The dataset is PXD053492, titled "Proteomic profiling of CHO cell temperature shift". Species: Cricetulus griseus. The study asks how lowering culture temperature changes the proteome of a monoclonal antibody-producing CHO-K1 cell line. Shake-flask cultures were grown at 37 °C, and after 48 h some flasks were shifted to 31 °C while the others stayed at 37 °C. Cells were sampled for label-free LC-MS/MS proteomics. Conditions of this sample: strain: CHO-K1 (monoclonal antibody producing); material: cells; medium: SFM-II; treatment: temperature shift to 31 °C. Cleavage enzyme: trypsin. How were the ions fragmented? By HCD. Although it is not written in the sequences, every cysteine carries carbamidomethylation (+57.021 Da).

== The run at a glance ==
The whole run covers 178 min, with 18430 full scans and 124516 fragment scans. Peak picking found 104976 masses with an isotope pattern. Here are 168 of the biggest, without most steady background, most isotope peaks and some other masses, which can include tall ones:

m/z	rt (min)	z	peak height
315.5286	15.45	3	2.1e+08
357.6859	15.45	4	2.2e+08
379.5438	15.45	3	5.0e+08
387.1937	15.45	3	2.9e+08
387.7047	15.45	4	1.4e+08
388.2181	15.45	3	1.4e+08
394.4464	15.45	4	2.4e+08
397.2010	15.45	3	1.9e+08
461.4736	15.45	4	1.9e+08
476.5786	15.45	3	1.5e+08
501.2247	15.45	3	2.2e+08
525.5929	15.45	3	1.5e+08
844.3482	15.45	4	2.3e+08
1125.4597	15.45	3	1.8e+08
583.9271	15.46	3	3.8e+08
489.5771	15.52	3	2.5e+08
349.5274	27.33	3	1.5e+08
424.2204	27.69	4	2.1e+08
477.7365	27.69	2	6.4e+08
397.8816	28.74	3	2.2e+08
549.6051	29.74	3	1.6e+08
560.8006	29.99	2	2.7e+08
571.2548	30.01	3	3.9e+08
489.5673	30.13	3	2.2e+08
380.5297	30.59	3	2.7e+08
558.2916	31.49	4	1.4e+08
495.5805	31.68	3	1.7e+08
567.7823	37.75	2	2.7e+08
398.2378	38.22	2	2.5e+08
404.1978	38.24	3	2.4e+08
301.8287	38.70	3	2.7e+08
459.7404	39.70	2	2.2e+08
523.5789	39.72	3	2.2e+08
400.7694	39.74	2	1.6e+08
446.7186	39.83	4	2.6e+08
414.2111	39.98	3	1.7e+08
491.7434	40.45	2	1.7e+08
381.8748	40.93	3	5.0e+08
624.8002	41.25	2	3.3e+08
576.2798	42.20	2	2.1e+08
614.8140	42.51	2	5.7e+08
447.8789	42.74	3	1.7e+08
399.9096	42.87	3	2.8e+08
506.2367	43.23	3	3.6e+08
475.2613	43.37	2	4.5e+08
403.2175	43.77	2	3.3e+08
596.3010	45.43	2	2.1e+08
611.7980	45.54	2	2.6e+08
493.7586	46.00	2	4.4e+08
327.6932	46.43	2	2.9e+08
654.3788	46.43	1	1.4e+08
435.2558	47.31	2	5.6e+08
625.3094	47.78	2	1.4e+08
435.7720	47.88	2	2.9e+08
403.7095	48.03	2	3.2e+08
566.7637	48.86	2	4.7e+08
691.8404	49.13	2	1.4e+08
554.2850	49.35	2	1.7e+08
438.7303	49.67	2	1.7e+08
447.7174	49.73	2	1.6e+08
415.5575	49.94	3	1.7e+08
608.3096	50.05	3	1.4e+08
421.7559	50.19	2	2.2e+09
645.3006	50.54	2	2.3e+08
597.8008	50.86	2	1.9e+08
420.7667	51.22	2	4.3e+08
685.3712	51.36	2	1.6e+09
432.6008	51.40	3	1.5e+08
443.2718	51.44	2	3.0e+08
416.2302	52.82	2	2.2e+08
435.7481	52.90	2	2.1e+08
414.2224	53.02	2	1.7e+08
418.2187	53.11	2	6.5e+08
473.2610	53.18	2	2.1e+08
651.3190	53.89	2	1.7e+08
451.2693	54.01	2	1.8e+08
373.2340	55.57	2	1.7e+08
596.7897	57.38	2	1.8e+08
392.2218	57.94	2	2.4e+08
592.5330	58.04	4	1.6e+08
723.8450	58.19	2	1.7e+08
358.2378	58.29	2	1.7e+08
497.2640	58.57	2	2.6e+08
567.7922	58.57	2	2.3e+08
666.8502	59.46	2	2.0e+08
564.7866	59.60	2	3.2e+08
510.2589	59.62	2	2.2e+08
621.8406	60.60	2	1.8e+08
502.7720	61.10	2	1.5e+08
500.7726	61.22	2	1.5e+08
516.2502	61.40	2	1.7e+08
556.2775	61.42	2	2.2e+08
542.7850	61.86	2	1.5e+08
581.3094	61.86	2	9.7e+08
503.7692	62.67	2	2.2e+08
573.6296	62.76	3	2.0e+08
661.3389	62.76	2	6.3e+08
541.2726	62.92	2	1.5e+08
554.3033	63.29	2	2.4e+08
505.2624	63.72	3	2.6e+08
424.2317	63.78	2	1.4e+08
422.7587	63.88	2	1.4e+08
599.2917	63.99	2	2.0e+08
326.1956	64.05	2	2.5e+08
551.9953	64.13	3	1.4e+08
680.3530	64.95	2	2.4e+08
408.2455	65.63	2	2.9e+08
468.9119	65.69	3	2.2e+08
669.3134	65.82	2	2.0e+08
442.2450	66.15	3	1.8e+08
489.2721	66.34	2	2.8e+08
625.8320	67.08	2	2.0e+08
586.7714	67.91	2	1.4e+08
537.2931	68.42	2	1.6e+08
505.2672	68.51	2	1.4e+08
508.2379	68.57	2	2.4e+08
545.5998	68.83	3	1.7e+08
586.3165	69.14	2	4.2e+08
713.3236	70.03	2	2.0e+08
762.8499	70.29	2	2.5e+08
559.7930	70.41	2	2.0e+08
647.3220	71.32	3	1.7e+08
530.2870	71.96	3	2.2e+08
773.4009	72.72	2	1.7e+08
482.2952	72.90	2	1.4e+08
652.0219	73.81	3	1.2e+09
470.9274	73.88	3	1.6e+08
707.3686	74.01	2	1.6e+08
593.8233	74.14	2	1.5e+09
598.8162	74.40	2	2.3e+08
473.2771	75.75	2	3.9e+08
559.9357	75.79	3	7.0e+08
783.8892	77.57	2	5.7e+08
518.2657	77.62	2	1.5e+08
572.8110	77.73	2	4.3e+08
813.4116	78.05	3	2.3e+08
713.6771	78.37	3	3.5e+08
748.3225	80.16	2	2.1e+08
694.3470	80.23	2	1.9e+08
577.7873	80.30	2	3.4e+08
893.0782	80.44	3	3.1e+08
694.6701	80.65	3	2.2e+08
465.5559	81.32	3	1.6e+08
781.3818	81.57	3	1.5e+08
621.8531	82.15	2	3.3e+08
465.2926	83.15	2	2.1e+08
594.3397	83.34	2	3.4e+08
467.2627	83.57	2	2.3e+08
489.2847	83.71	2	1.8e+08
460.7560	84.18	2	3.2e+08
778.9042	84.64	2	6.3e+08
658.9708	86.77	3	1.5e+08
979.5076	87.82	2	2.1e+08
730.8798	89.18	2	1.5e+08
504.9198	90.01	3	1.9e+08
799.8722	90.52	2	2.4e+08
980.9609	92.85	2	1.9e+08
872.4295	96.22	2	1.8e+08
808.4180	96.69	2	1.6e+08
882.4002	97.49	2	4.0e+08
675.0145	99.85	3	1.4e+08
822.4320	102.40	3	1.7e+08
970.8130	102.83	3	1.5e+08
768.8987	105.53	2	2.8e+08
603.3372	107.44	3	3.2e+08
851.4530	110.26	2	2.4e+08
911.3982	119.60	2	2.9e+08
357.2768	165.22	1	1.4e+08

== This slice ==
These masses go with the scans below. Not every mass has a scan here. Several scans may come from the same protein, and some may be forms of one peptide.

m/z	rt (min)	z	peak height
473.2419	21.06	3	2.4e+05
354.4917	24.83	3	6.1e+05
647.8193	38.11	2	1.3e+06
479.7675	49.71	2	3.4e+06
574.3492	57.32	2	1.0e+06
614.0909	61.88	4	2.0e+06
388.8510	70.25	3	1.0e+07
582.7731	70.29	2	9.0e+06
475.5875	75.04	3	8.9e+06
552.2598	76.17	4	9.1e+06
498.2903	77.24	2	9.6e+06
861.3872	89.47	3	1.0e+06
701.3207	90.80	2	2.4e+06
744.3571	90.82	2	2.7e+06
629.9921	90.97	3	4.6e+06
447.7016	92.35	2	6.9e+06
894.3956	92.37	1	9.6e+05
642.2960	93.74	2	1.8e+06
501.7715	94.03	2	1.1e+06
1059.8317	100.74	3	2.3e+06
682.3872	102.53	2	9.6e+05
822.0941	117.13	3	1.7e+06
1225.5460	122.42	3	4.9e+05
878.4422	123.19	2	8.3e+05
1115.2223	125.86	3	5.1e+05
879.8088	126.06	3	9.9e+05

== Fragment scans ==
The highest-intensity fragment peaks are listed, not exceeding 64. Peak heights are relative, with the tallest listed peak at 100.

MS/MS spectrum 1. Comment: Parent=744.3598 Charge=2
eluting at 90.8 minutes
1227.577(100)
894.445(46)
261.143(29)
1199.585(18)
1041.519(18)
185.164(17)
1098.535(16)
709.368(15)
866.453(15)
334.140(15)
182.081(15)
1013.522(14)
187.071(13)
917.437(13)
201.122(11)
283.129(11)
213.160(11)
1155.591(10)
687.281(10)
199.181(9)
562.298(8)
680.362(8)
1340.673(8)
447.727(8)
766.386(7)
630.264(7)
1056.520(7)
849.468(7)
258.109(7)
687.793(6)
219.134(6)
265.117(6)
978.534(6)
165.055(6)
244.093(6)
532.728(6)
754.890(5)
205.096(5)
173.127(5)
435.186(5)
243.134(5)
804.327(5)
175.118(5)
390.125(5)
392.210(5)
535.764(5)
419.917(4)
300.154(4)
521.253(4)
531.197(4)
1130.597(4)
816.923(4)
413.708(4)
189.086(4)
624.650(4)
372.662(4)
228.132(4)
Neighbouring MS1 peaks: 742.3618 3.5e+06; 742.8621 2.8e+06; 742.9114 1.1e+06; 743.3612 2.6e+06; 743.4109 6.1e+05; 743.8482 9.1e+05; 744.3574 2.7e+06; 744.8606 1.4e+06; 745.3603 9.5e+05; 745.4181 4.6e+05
Fragment assignments: {"261.14": "y2", "562.30": "b4", "709.37": "b5", "766.39": "b6", "894.45": "b7", "447.73": "b7^2", "1041.52": "b8", "521.25": "b8^2", "1098.54": "b9", "1227.58": "b10", "1340.67": "b11", "243.13": "y2-H2O", "866.45": "a7", "1013.52": "a8", "1199.59": "a10", "187.07": "int GE", "205.10": "int FG", "300.15": "int GEI", "334.14": "int FGE"}
Suggested sequence: IREYFGQFGEIE
Confidence: 99%
Protein: Heterogeneous nuclear ribonucleoprotein A/B (Hnrnpab, A0A8C2LKX7)

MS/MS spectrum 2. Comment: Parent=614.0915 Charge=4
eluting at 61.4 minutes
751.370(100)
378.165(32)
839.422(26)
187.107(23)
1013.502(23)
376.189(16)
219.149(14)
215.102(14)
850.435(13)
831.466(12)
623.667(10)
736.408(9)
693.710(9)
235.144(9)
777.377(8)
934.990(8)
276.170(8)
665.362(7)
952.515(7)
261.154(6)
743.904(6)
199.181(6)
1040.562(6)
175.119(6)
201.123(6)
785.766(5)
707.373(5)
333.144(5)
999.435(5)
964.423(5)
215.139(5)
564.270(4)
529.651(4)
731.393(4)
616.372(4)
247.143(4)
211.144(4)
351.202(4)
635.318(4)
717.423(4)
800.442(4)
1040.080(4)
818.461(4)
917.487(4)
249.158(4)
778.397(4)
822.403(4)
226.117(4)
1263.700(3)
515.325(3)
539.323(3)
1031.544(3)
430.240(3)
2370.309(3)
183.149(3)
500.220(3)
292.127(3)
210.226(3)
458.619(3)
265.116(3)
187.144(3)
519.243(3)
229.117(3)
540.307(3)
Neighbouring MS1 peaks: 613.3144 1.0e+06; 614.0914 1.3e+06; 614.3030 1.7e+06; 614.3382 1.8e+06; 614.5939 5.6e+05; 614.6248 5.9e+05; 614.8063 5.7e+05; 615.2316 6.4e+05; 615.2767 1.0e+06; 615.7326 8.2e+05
Fragment assignments: {"261.15": "y2", "665.36": "y5", "839.42": "y7", "952.52": "y8", "1263.70": "y11", "934.99": "y16^2", "623.67": "y16^3", "693.71": "y18^3", "736.41": "y19^3", "247.14": "b2", "1040.56": "b18^2", "822.40": "y7-NH3", "1031.54": "b18-H2O^2", "219.15": "a2"}
Suggested sequence: VFKPLPHENKPLTLSSYQINK
Confidence: 90%
Protein: Cystatin-B (Cstb, G3IKQ6)
Likely co-fragmented peptide: DVYVPNTTYR [z=2] - y1 175.12, b2 215.10, b3 378.17, y6 751.37, y7 850.44, y8 1013.50

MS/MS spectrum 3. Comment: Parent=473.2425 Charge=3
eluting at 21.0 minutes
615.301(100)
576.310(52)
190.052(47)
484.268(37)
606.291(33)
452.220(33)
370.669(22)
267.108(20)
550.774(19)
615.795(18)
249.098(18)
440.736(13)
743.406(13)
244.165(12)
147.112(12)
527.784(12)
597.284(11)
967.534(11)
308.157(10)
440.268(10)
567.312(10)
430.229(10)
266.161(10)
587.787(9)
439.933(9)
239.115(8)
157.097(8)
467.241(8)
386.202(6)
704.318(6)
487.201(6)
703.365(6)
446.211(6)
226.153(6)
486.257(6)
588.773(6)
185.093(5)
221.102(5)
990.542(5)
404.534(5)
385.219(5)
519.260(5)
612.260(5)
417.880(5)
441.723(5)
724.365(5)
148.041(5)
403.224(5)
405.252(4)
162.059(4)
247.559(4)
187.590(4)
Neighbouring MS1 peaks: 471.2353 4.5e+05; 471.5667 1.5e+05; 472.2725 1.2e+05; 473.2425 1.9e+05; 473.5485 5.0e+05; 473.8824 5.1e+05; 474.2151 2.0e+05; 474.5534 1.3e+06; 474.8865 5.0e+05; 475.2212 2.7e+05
Fragment assignments: {"147.11": "y1", "244.17": "y2", "385.22": "y7^2", "967.53": "y9", "484.27": "y9^2", "527.78": "y10^2", "576.31": "y11^2", "430.23": "y12^3", "267.11": "b2", "587.79": "b11^2", "226.15": "y2-H2O", "249.10": "b2-H2O", "239.12": "a2", "467.24": "parent-H2O^3"}
Suggested sequence: [+42.0106]-SHPSPTARPSNPK
Confidence: 99%
Protein: Peptidyl-prolyl cis-trans isomerase D (LOC100752921, A0A3L7IHP4)

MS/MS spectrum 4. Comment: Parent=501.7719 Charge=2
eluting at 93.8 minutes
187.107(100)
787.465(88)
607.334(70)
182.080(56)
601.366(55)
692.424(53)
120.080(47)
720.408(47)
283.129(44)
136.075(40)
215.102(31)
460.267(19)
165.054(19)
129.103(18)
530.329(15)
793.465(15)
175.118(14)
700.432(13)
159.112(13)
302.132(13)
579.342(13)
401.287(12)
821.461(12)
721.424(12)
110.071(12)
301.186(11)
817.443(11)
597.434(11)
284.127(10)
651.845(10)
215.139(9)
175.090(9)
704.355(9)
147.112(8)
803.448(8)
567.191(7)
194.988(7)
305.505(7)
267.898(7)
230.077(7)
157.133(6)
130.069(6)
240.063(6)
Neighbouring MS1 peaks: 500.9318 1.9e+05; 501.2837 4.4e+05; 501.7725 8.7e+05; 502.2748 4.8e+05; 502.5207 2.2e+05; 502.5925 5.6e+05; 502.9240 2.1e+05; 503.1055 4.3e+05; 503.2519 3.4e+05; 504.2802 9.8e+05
Fragment assignments: {"182.08": "y1", "283.13": "y2", "460.27": "b4", "607.33": "b5", "720.41": "b6", "821.46": "b7", "803.45": "b7-H2O", "579.34": "a5", "692.42": "a6", "793.47": "a7", "120.08": "imm. F", "136.08": "imm. Y"}
Suggested sequence: RGFVFITY
Confidence: 95%
Protein: Heterogeneous nuclear ribonucleoprotein A/B (Hnrnpab, A0A8C2LKX7)

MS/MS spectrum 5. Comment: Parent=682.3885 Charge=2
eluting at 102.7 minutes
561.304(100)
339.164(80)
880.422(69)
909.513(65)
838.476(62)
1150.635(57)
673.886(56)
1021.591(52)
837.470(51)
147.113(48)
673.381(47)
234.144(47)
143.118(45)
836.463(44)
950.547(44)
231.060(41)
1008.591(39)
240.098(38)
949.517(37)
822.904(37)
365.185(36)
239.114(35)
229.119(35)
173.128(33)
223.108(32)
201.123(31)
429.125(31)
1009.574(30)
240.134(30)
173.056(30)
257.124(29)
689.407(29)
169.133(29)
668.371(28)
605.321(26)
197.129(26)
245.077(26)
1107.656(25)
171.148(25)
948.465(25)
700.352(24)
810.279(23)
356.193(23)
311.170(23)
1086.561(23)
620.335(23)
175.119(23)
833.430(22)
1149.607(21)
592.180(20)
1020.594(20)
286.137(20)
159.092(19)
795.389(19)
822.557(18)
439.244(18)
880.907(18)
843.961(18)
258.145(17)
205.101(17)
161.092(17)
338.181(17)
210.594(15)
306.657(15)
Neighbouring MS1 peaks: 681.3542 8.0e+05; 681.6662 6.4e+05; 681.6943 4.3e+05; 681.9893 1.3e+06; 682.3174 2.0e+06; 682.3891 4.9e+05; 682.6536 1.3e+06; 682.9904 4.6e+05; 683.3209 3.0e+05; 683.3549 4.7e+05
Fragment assignments: {"147.11": "y1", "668.37": "y5", "838.48": "y7", "909.51": "y8", "1008.59": "y9", "1107.66": "y10", "257.12": "b2", "356.19": "b3", "239.11": "b2-H2O", "240.10": "b2-NH3", "338.18": "b3-H2O", "339.16": "b3-NH3", "1086.56": "b10-H2O", "673.38": "parent-H2O^2", "673.89": "parent-NH3^2"}
Suggested sequence: QQVVAGINFFIK
Confidence: 99%
Protein: Cystatin-B (Cstb, G3IKQ6)
Likely co-fragmented peptide: DGIDDESYEAIFKPVMSK [z=3] - b2 173.06, y2 234.14, b3 286.14, y3 365.19, y5 561.30, y7 836.46, y9 1020.59

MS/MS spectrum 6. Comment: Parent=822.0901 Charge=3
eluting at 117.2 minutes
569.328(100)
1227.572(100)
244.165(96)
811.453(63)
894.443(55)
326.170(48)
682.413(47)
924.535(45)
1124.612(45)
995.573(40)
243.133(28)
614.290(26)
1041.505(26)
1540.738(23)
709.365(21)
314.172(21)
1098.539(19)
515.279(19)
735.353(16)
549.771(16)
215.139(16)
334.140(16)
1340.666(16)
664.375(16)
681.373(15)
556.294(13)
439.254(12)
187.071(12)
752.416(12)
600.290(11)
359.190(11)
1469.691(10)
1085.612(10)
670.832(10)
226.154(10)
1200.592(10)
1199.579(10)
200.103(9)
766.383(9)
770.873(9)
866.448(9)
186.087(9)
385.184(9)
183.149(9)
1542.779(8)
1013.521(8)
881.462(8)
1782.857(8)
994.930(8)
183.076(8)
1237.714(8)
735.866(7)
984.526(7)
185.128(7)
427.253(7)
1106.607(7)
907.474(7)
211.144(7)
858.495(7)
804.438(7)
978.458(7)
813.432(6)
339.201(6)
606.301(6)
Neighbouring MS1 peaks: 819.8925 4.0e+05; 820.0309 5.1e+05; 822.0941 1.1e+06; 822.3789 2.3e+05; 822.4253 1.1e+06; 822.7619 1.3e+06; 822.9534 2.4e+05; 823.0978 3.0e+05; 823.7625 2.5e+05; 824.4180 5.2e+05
Compared with scan 1, this peptide measures about 976.54 Da heavier. The peaks in common include scan 1's b5, b6, b7, b8, b9, b10 and b11.
Fragment assignments: {"244.17": "y2", "359.19": "y3", "569.33": "y5", "682.41": "y6", "811.45": "y7", "924.54": "y8", "995.57": "y9", "1124.61": "y10", "709.37": "b5", "766.38": "b6", "894.44": "b7", "1041.51": "b8", "1098.54": "b9", "549.77": "b9^2", "1227.57": "b10", "614.29": "b10^2", "1340.67": "b11", "670.83": "b11^2", "1469.69": "b12", "735.35": "b12^2", "1540.74": "b13", "770.87": "b13^2", "1782.86": "b15", "226.15": "y2-H2O", "1106.61": "y10-H2O", "681.37": "a5", "866.45": "a7", "1013.52": "a8", "1199.58": "a10", "183.15": "int LP-CO", "185.13": "int AI", "186.09": "int GQ", "187.07": "int GE", "211.14": "int LP", "215.14": "int EI-CO", "243.13": "int EI", "314.17": "int IEA", "326.17": "int PID", "334.14": "int FGE", "427.25": "int IEAI", "439.25": "int LPID", "1200.59": "a10 isotope"}
Suggested sequence: IREYFGQFGEIEAIELPIDPK
Confidence: 99%
Protein: Heterogeneous nuclear ribonucleoprotein A/B (Hnrnpab, A0A8C2LKX7)

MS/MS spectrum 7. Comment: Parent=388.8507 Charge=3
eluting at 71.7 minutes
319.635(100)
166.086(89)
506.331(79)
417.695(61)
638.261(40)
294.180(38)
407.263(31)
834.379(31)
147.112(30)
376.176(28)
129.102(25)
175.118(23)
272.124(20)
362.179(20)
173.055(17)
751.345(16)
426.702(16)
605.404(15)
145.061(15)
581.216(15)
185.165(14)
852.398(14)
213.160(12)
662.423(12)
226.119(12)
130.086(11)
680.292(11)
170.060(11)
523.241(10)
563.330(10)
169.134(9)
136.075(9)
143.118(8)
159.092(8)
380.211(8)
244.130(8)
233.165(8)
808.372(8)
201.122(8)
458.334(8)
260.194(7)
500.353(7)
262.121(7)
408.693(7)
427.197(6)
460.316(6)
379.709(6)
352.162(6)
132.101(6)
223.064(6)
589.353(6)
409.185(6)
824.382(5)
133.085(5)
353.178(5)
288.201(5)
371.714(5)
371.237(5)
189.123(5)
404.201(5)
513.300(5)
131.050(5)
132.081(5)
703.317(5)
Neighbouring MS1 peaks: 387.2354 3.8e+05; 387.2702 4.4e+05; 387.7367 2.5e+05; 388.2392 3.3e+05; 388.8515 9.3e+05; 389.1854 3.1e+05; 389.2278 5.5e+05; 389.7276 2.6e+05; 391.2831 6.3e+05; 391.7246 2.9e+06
Fragment assignments: {"166.09": "y1", "262.12": "b4^2", "638.26": "b5", "319.64": "b5^2", "751.35": "b6", "376.18": "b6^2", "852.40": "b7", "426.70": "b7^2", "834.38": "b7-H2O", "417.70": "b7-H2O^2", "380.21": "a3"}
Suggested sequence: NRHDDLTFF
Confidence: 99%
Protein: Cystatin-B (Cstb, G3IKQ6)
Likely co-fragmented peptide: DGVVLFK [z=2] - y1 147.11, b2 173.06, b3 272.12, y2 294.18, y3 407.26, y4 506.33, y5 605.40, y6 662.42

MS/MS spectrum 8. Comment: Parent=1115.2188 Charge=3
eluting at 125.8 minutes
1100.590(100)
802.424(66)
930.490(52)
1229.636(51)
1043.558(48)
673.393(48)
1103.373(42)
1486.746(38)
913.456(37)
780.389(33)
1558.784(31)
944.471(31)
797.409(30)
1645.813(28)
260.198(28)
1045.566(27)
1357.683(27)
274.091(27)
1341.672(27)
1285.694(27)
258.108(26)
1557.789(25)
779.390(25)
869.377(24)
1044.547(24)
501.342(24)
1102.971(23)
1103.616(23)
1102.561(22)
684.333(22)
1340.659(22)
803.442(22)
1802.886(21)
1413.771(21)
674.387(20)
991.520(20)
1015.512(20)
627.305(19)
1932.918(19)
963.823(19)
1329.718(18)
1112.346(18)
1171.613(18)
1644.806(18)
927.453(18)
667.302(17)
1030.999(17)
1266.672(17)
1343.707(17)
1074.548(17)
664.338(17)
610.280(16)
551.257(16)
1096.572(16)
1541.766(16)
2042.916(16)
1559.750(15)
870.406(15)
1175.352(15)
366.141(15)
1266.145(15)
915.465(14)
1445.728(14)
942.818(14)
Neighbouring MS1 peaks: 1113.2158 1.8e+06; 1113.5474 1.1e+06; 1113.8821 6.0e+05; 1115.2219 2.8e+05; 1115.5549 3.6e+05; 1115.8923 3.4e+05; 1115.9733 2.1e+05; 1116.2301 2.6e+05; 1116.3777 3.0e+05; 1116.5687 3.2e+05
Fragment assignments: {"260.20": "y2", "501.34": "y4", "673.39": "y6", "802.42": "y7", "930.49": "y8", "1100.59": "y10", "1229.64": "y11", "1357.68": "y12", "1486.75": "y13", "1557.79": "y14", "779.39": "y14^2", "1644.81": "y15", "1802.89": "y17", "627.31": "b7", "684.33": "b8", "797.41": "b9", "944.47": "b10", "1043.56": "b11", "1171.61": "b13", "1541.77": "b16", "913.46": "y8-NH3", "1340.66": "y12-NH3", "2042.92": "y19-NH3", "610.28": "b7-NH3", "667.30": "b8-NH3", "780.39": "b9-NH3", "927.45": "b10-NH3", "1096.57": "b12-H2O", "1266.67": "b14-H2O", "258.11": "int QE", "1341.67": "y12-NH3 isotope", "1558.78": "y14 isotope", "1645.81": "y15 isotope"}
Suggested sequence: LAGGNDVGIFVAGIQEGTSAEQEGLQEGDQILK
Confidence: 99%
Protein: Tight junction protein 2 (LOC107976993, A0A8C2MZK3)

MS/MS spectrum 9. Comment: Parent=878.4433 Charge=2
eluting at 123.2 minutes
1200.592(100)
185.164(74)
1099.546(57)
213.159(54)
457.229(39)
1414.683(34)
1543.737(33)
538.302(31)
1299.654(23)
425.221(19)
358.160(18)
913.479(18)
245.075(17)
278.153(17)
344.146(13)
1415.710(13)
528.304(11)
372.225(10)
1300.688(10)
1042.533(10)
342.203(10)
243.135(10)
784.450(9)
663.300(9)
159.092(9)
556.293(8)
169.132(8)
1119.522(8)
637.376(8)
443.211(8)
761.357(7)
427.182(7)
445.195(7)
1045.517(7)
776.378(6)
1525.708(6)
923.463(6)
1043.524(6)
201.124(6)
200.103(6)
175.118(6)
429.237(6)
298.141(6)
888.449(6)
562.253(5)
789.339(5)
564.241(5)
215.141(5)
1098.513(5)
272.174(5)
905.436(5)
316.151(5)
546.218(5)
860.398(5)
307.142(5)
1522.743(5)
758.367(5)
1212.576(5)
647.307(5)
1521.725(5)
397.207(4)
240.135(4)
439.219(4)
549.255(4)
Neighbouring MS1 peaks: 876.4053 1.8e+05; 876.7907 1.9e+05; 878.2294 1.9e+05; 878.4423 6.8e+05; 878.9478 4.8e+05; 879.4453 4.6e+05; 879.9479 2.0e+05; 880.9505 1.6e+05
Fragment assignments: {"278.15": "y2", "425.22": "y3", "538.30": "y4", "637.38": "y5", "784.45": "y6", "913.48": "y7", "1042.53": "y8", "1099.55": "y9", "1200.59": "y10", "1299.65": "y11", "1414.68": "y12", "1543.74": "y13", "213.16": "b2", "342.20": "b3", "457.23": "b4", "556.29": "b5", "1119.52": "b10", "1525.71": "y13-H2O", "439.22": "b4-H2O", "185.16": "a2", "429.24": "a4", "528.30": "a5", "201.12": "int VT", "215.14": "int LE-CO", "243.14": "int LE", "245.08": "int ED", "298.14": "int DVT-H2O", "316.15": "int DVT", "344.15": "int EDV", "358.16": "int LED", "445.20": "int EDVT"}
Suggested sequence: VLEDVTGEEFVLFMK
Confidence: 99%
Protein: Apoptosis inhibitor 5 (Api5, A0A9J7G9F8)

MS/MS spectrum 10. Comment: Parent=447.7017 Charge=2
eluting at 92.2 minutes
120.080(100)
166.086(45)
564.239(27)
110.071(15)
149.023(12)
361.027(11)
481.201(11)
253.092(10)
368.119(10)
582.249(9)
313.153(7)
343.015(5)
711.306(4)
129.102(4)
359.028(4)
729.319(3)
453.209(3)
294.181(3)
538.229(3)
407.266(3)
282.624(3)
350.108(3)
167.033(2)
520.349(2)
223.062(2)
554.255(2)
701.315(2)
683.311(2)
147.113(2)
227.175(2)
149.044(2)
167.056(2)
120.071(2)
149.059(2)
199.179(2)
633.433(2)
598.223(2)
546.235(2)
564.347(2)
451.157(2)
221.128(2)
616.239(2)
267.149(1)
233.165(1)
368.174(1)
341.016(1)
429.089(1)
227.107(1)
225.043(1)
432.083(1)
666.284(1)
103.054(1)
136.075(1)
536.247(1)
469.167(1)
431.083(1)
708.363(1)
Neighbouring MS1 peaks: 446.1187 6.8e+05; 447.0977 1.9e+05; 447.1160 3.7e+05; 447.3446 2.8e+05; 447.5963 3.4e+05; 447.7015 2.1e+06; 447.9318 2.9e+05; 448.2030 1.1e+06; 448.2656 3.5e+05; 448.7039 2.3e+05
Relative to scan 7, the neutral mass is about 270.14 Da lighter. The peaks in common include scan 7's y1. Shifted by that mass: scan 7's b5 to 368.12 (b3 here), b6 to 481.20 (b4 here), b7 to 582.25 (b5 here).
Fragment assignments: {"166.09": "y1", "313.15": "y2", "253.09": "b2", "368.12": "b3", "481.20": "b4", "582.25": "b5", "729.32": "b6", "350.11": "b3-H2O", "564.24": "b5-H2O", "282.62": "b5-H2O^2", "711.31": "b6-H2O", "453.21": "a4", "554.26": "a5", "110.07": "imm. H", "120.08": "imm. F"}
Suggested sequence: HDDLTFF
Confidence: 99%
Protein: Cystatin-B (Cstb, G3IKQ6)

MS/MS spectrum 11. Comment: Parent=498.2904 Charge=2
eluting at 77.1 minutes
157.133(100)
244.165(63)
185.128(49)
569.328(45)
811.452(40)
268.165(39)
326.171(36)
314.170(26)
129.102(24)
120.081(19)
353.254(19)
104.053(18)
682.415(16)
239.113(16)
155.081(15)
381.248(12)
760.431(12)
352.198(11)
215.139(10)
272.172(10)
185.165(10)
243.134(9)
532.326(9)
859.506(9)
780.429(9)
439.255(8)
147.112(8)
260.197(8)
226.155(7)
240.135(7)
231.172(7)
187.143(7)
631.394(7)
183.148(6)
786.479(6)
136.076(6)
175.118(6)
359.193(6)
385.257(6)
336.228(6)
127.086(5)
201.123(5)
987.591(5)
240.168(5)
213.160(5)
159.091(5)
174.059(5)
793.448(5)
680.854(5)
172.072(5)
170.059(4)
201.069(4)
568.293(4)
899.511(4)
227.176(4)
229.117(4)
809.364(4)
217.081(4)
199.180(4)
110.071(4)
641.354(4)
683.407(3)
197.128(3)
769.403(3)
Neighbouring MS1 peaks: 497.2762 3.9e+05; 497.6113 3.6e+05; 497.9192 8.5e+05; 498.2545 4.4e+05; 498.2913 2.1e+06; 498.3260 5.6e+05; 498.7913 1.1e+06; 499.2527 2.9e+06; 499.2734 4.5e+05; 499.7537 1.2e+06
Against scan 6, this peptide measures about 1468.68 Da lighter. Shared peaks include scan 6's y2, y3, y5, y6 and y7. Shifted by that mass: scan 6's b15 to 314.17 (b3 here).
Fragment assignments: {"147.11": "y1", "244.17": "y2", "359.19": "y3", "569.33": "y5", "682.42": "y6", "811.45": "y7", "185.13": "b2", "314.17": "b3", "129.10": "y1-H2O", "226.16": "y2-H2O", "793.45": "y7-H2O", "157.13": "a2", "201.12": "int ID-CO", "215.14": "int IE-CO", "229.12": "int ID", "243.13": "int IE", "326.17": "int PID", "439.26": "int LPID"}
Suggested sequence: AIELPIDPK
Confidence: 99%
Protein: Heterogeneous nuclear ribonucleoprotein A/B (Hnrnpab, A0A8C2LKX7)

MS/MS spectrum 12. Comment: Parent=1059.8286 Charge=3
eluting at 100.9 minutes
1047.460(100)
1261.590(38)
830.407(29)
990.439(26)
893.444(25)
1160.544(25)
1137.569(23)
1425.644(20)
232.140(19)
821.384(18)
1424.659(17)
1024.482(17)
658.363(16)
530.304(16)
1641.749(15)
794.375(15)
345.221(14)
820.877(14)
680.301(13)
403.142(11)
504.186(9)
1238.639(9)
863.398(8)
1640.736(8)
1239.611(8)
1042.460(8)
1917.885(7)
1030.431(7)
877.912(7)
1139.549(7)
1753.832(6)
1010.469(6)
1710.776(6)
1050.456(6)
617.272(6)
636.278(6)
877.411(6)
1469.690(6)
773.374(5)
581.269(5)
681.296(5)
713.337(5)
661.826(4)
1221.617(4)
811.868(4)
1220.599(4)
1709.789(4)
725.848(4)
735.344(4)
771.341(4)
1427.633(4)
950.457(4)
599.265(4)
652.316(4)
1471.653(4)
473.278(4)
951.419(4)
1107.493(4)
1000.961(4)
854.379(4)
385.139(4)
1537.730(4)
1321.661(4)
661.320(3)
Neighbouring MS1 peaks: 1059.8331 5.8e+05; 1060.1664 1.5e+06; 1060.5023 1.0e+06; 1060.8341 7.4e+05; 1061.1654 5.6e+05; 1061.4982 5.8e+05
Fragment assignments: {"232.14": "y2", "345.22": "y3", "473.28": "y4", "530.30": "y5", "658.36": "y6", "830.41": "y8", "990.44": "y9", "1047.46": "y10", "1160.54": "y11", "1261.59": "y12", "1424.66": "y13", "1537.73": "y14", "1709.79": "y16", "681.30": "b7", "794.38": "b8", "893.44": "b9", "1024.48": "b10", "1137.57": "b11", "1640.74": "b16", "820.88": "b16^2", "1753.83": "b17", "877.41": "b17^2", "1030.43": "y10-NH3", "1220.60": "b12-H2O", "1321.66": "b13-H2O", "661.32": "b13-H2O^2", "661.83": "b13-NH3^2", "725.85": "b14-H2O^2", "811.87": "b16-H2O^2", "1000.96": "b19-NH3^2", "403.14": "int TEGD", "821.38": "b16^2 isotope", "877.91": "b17^2 isotope", "1641.75": "b16 isotope"}
Suggested sequence: VASGNDHLVMLTTEGDLYTLGCGDQGQLGR
Confidence: 99%
Protein: Regulator of chromosome condensation (Rcc1, A0A9J7JUE9)

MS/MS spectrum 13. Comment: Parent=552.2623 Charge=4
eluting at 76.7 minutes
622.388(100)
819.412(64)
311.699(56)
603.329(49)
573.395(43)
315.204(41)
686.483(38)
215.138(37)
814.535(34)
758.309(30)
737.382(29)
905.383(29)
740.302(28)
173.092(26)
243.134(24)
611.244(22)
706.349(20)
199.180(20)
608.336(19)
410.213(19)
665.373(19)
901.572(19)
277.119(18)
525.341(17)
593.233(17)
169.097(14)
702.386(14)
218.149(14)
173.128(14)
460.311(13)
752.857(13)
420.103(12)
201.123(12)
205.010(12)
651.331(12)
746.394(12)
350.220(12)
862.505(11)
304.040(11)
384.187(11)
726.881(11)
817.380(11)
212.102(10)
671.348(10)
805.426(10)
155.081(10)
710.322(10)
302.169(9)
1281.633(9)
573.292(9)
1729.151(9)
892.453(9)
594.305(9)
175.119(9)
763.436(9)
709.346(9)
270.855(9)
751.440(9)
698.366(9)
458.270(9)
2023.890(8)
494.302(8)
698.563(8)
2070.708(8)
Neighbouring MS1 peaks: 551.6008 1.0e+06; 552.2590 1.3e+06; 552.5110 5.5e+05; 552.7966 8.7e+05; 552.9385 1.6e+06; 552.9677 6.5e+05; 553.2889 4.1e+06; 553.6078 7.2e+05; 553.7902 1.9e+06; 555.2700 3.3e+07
Fragment assignments: none made
Suggested sequence: no reliable match

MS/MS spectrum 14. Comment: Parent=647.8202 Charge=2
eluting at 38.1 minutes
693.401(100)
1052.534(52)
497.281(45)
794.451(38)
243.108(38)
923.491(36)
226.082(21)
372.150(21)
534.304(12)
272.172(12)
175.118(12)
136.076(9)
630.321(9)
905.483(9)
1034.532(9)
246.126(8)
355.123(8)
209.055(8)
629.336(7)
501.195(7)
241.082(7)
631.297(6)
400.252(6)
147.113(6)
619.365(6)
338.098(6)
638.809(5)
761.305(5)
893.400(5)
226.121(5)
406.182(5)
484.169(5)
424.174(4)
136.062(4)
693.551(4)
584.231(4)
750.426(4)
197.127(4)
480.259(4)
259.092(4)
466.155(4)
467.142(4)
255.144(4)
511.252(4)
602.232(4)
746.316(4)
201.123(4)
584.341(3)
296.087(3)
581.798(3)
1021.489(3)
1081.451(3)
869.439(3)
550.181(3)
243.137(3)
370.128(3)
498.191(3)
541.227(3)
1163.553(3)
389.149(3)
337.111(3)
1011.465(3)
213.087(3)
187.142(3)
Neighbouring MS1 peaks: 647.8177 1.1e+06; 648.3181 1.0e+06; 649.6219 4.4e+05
Fragment assignments: {"175.12": "y1", "272.17": "y2", "497.28": "y4", "693.40": "y6", "794.45": "y7", "923.49": "y8", "1052.53": "y9", "243.11": "b2", "372.15": "b3", "501.20": "b4", "255.14": "y2-NH3", "480.26": "y4-NH3", "905.48": "y8-H2O", "1034.53": "y9-H2O", "581.80": "y10-H2O^2", "226.08": "b2-NH3", "355.12": "b3-NH3", "484.17": "b4-NH3", "584.23": "b5-H2O", "638.81": "parent-H2O^2", "197.13": "int PV", "241.08": "int EE-H2O", "259.09": "int EE"}
Suggested sequence: NQEETPVPQPR
Confidence: 99%
Protein: Tight junction protein 2 (LOC107976993, A0A8C2MZK3)

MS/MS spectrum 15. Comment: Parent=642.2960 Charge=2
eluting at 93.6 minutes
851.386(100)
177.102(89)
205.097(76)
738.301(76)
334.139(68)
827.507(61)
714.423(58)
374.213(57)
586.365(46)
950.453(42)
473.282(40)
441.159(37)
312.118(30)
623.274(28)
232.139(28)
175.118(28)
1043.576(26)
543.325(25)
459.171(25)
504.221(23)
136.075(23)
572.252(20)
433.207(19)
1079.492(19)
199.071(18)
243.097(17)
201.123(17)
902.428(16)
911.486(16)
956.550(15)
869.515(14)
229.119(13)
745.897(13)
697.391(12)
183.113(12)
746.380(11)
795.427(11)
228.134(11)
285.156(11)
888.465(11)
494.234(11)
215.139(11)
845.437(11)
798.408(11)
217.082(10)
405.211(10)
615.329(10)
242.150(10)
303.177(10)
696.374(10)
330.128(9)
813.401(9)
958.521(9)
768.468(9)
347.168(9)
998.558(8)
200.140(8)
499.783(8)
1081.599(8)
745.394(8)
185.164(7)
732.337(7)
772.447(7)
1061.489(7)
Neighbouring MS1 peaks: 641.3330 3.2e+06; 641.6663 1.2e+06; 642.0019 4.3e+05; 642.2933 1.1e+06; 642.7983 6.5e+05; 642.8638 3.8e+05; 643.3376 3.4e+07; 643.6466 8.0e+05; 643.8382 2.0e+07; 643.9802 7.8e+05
Fragment assignments: {"175.12": "y1", "232.14": "y2", "347.17": "y3", "494.23": "y4", "623.27": "y5", "738.30": "y6", "851.39": "y7", "950.45": "y8", "1079.49": "y9", "205.10": "b2", "334.14": "b3", "433.21": "b4", "1061.49": "y9-H2O", "177.10": "a2", "405.21": "a4", "201.12": "int EV-CO", "229.12": "int EV"}
Suggested sequence: GFEVIDEFDGR
Confidence: 99%
Protein: Tight junction protein 2 (LOC107976993, A0A8C2MZK3)

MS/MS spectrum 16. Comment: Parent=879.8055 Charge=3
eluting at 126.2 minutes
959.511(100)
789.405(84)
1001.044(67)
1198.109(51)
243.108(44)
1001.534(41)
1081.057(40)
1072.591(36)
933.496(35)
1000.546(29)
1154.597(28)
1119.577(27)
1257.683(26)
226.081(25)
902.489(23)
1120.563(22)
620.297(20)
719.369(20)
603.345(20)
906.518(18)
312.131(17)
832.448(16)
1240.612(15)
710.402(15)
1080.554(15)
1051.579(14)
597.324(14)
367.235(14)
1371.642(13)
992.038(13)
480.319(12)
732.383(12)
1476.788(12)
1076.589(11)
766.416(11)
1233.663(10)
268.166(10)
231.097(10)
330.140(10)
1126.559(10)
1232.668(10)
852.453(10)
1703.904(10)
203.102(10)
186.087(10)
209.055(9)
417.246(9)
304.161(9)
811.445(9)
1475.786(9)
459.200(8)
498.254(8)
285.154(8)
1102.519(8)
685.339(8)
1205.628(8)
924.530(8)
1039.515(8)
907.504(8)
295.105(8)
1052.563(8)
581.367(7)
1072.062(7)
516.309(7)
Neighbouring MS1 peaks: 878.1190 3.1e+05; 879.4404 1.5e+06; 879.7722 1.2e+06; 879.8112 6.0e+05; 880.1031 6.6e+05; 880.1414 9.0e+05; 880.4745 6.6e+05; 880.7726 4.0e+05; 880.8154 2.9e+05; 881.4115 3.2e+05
Fragment assignments: {"304.16": "y2", "417.25": "y3", "516.31": "y4", "603.35": "y5", "732.38": "y6", "789.41": "y7", "902.49": "y8", "959.51": "y9", "1072.59": "y10", "1257.68": "y12", "231.10": "b2", "498.25": "b5", "597.32": "b6", "710.40": "b7", "811.45": "b8", "924.53": "b9", "906.52": "b9-H2O", "203.10": "a2", "268.17": "int PGL", "285.15": "int VGQ", "367.24": "int PGLV", "480.32": "int PGLVL", "581.37": "int PGLVLT"}
Suggested sequence: TEPGLVLTLGQGDVGQLGLGESVLER
Confidence: 99%
Protein: Regulator of chromosome condensation (Rcc1, A0A9J7JUE9)
Likely co-fragmented peptide: NQSFCPTVNLDKLWTLVSEQTR [z=3] - b2 243.11, b3 330.14, y5 620.30, y6 719.37, y7 832.45, y8 933.50, y9 1119.58, y12 1475.79

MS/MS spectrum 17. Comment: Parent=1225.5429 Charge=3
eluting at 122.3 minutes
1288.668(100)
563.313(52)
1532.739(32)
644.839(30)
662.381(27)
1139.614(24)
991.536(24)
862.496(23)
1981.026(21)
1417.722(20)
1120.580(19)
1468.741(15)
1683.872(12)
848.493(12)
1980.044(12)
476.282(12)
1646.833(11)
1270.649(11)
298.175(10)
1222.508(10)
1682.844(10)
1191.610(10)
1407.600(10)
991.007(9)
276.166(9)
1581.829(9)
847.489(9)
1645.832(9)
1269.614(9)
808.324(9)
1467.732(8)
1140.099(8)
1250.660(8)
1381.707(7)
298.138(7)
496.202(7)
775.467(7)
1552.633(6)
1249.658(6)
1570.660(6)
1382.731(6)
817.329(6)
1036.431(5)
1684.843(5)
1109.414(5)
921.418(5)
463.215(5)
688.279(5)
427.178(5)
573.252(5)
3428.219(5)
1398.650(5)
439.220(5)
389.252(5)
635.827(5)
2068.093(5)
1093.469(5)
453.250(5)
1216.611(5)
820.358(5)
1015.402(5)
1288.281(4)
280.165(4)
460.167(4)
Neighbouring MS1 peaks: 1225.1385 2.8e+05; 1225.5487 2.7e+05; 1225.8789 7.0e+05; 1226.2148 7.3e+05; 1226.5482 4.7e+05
Fragment assignments: {"276.17": "y2", "389.25": "y3", "476.28": "y4", "563.31": "y5", "662.38": "y6", "775.47": "y7", "862.50": "y8", "991.54": "y9", "1120.58": "y10", "1191.61": "y11", "1288.67": "y12", "644.84": "y12^2", "1417.72": "y13", "1532.74": "y14", "1645.83": "y15", "921.42": "b8", "1036.43": "b9", "1093.47": "b10", "1222.51": "b11", "1407.60": "b14", "1570.66": "b15", "1270.65": "y12-H2O", "635.83": "y12-H2O^2", "1552.63": "b15-H2O", "298.14": "int EPA", "427.18": "int EPAE", "460.17": "int TDNE", "463.22": "int ISDF", "1646.83": "y15 isotope"}
Suggested sequence: LISDFEDTDGEGGAYTDNELDEPAEESLVSSITR
Confidence: 99%
Protein: Tight junction protein 2 (LOC107976993, A0A8C2MZK3)
Likely co-fragmented peptide: ATPLSPTVTLSMSTDVPLVVEYK [z=2] - y3 439.22, y7 847.49, y11 1249.66, y13 1467.73

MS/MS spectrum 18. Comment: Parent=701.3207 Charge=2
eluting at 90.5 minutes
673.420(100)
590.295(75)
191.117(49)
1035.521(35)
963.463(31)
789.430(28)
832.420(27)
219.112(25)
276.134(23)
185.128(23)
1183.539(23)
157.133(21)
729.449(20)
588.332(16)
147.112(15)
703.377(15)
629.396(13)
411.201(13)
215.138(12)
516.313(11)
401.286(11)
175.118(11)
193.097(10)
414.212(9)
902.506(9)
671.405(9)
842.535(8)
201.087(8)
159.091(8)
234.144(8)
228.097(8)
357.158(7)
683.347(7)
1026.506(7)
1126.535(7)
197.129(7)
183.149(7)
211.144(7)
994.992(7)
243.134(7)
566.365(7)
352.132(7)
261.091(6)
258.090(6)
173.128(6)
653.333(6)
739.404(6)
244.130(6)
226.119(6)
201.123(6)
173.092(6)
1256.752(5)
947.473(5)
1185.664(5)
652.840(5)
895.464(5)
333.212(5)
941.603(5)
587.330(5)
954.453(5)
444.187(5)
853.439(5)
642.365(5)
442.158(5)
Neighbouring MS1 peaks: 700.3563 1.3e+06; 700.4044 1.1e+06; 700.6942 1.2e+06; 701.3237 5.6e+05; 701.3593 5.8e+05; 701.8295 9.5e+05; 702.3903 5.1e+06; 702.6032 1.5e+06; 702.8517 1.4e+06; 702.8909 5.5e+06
Fragment assignments: {"147.11": "y1", "234.14": "y2", "333.21": "y3", "590.30": "y5", "703.38": "y6", "832.42": "y7", "963.46": "y8", "1183.54": "y10", "219.11": "b2", "276.13": "b3", "191.12": "a2", "352.13": "int GYM", "357.16": "int PCV", "444.19": "int PCVS"}
Suggested sequence: AFGYMEIPCVSK
Confidence: 90%
Protein: Secretory carrier-associated membrane protein (H671_4g12719, A0A061I638)

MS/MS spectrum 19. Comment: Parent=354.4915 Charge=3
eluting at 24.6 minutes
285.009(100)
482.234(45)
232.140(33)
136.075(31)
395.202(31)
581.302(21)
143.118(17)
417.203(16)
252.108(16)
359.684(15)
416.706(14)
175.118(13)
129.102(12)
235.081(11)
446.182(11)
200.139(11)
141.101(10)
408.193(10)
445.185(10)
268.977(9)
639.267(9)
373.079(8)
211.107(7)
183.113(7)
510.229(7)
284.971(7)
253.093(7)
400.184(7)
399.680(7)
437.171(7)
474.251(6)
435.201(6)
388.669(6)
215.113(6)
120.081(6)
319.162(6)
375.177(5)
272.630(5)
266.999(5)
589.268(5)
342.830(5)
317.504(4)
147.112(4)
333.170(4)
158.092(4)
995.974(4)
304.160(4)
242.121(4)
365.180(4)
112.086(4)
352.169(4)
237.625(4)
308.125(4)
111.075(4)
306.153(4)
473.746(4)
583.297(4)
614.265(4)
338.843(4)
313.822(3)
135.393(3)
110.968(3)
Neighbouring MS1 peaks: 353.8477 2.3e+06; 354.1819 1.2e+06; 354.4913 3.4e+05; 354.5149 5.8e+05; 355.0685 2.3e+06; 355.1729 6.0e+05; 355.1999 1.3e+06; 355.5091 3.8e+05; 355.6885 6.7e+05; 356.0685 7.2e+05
Fragment assignments: {"175.12": "y1", "232.14": "y2", "395.20": "y3", "510.23": "y4", "639.27": "y5", "388.67": "y6^2", "446.18": "y7^2", "158.09": "y1-NH3", "215.11": "y2-NH3", "143.12": "a2", "112.09": "imm. R-NH3", "136.08": "imm. Y"}
Suggested sequence: GLDHEDYGR
Confidence: 99%
Protein: Tight junction protein 2 (LOC107976993, A0A8C2MZK3)

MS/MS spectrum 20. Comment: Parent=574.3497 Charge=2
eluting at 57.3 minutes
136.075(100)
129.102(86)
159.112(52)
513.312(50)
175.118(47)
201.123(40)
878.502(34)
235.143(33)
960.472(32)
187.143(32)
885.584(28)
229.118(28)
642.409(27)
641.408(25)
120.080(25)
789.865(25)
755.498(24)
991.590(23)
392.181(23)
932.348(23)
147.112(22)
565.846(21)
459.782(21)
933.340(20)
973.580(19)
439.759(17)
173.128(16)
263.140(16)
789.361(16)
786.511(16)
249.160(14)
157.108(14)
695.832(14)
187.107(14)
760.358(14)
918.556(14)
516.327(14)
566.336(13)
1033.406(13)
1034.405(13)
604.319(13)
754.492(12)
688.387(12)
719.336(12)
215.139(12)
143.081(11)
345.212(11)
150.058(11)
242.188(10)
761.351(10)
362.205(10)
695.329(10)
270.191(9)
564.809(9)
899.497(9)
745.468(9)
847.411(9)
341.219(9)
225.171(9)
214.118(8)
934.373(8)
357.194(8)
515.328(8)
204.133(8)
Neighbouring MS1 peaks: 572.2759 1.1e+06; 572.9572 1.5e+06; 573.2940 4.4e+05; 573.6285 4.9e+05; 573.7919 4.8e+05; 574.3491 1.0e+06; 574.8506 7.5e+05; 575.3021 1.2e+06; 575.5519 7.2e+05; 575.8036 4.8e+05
Fragment assignments: {"175.12": "y1", "878.50": "y8", "439.76": "y8^2", "991.59": "y9", "270.19": "b2", "745.47": "b7", "973.58": "b9", "157.11": "y1-H2O"}
Suggested sequence: RLPPLPAVER
Confidence: 90%
Protein: Double-stranded RNA-binding protein Staufen homolog 1 (Stau1, G3HES5)

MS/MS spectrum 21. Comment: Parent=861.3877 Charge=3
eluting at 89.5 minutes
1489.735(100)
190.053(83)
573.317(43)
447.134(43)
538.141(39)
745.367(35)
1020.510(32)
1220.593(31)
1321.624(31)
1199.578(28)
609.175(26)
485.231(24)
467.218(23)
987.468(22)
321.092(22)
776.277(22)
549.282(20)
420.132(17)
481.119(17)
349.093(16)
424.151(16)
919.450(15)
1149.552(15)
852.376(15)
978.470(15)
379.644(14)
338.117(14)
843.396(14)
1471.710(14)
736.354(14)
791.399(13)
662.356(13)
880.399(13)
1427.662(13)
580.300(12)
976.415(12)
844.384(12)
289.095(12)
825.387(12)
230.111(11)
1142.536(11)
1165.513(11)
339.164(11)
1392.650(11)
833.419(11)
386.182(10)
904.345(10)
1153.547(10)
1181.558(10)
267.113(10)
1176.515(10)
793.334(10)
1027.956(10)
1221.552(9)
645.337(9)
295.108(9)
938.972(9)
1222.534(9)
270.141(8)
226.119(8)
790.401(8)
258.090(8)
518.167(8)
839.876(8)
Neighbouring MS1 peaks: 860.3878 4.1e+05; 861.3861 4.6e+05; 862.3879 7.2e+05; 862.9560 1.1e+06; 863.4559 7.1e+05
Fragment assignments: {"549.28": "y5", "662.36": "y6", "791.40": "y7", "919.45": "y8", "1020.51": "y9", "1149.55": "y10", "1220.59": "y11", "1321.62": "y12", "1392.65": "y13", "1489.74": "y14", "745.37": "y14^2", "938.97": "y18^2", "987.47": "y19^2", "190.05": "b1", "321.09": "b2", "481.12": "b3", "538.14": "b4", "609.18": "b5", "645.34": "y6-NH3", "1471.71": "y14-H2O", "736.35": "y14-H2O^2", "978.47": "y19-H2O^2", "226.12": "int QP", "230.11": "int TQ", "270.14": "int PAT", "289.10": "int CGA", "420.13": "int MCGA", "485.23": "int PSATQ"}
Suggested sequence: [+42.0106]-M[+15.9949]MCGAPSATQPATAETQEISDTVK
Confidence: 80%
Other candidates: [+42.0106]-MM[+15.9949]CGAPSATQPATAETQEISDTVK (prob. 10%)
The peaks do not settle the modification site.
Protein: Cystatin-B (Cstb, G3IKQ6)

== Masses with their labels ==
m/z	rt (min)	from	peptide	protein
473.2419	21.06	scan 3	[+42.0106]-SHPSPTARPSNPK	Peptidyl-prolyl cis-trans isomerase D (A0A3L7IHP4)
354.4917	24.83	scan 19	GLDHEDYGR	Tight junction protein 2 (A0A8C2MZK3)
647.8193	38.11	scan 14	NQEETPVPQPR	Tight junction protein 2 (A0A8C2MZK3)
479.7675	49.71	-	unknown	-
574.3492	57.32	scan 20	RLPPLPAVER	Stau1
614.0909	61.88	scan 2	VFKPLPHENKPLTLSSYQINK	Cstb
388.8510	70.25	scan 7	NRHDDLTFF	Cstb
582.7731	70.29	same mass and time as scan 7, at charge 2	NRHDDLTFF	Cstb
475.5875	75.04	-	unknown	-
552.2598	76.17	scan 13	unknown	-
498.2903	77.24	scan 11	AIELPIDPK	Hnrnpab
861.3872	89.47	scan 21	[+42.0106]-M[+15.9949]MCGAPSATQPATAETQEISDTVK (site uncertain)	Cstb
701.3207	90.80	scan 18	AFGYMEIPCVSK	Secretory carrier-associated membrane protein (A0A061I638)
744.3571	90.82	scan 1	IREYFGQFGEIE	Hnrnpab
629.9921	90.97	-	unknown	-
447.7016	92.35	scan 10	HDDLTFF	Cstb
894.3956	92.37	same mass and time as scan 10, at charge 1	HDDLTFF	Cstb
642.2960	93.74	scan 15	GFEVIDEFDGR	Tight junction protein 2 (A0A8C2MZK3)
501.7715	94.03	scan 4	RGFVFITY	Hnrnpab
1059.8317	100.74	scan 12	VASGNDHLVMLTTEGDLYTLGCGDQGQLGR	Rcc1
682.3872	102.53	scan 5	QQVVAGINFFIK	Cstb
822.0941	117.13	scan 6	IREYFGQFGEIEAIELPIDPK	Hnrnpab
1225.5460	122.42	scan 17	LISDFEDTDGEGGAYTDNELDEPAEESLVSSITR	Tight junction protein 2 (A0A8C2MZK3)
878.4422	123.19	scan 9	VLEDVTGEEFVLFMK	Api5
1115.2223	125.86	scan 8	LAGGNDVGIFVAGIQEGTSAEQEGLQEGDQILK	Tight junction protein 2 (A0A8C2MZK3)
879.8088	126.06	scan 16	TEPGLVLTLGQGDVGQLGLGESVLER	Rcc1

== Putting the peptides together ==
- Scans 1, 4, 6 and 11: 4 peptides of Heterogeneous nuclear ribonucleoprotein A/B (Hnrnpab, A0A8C2LKX7). These scans cover residues 175-195 and 200-207 of its 334 residues.
- Scans 2, 5, 7, 10 and 21: 5 peptides of Cystatin-B (Cstb, G3IKQ6). These scans cover residues 1-24, 45-56 and 69-98 of its 98 residues.
- Scans 8, 14, 15, 17 and 19: 5 peptides of Tight junction protein 2 (LOC107976993, A0A8C2MZK3). These scans cover residues 139-149, 200-208, 480-490, 526-558 and 919-952 of its 1184 residues.
- Scans 12 and 16: 2 peptides of Regulator of chromosome condensation (Rcc1, A0A9J7JUE9). These scans cover residues 78-103 and 223-252 of its 467 residues.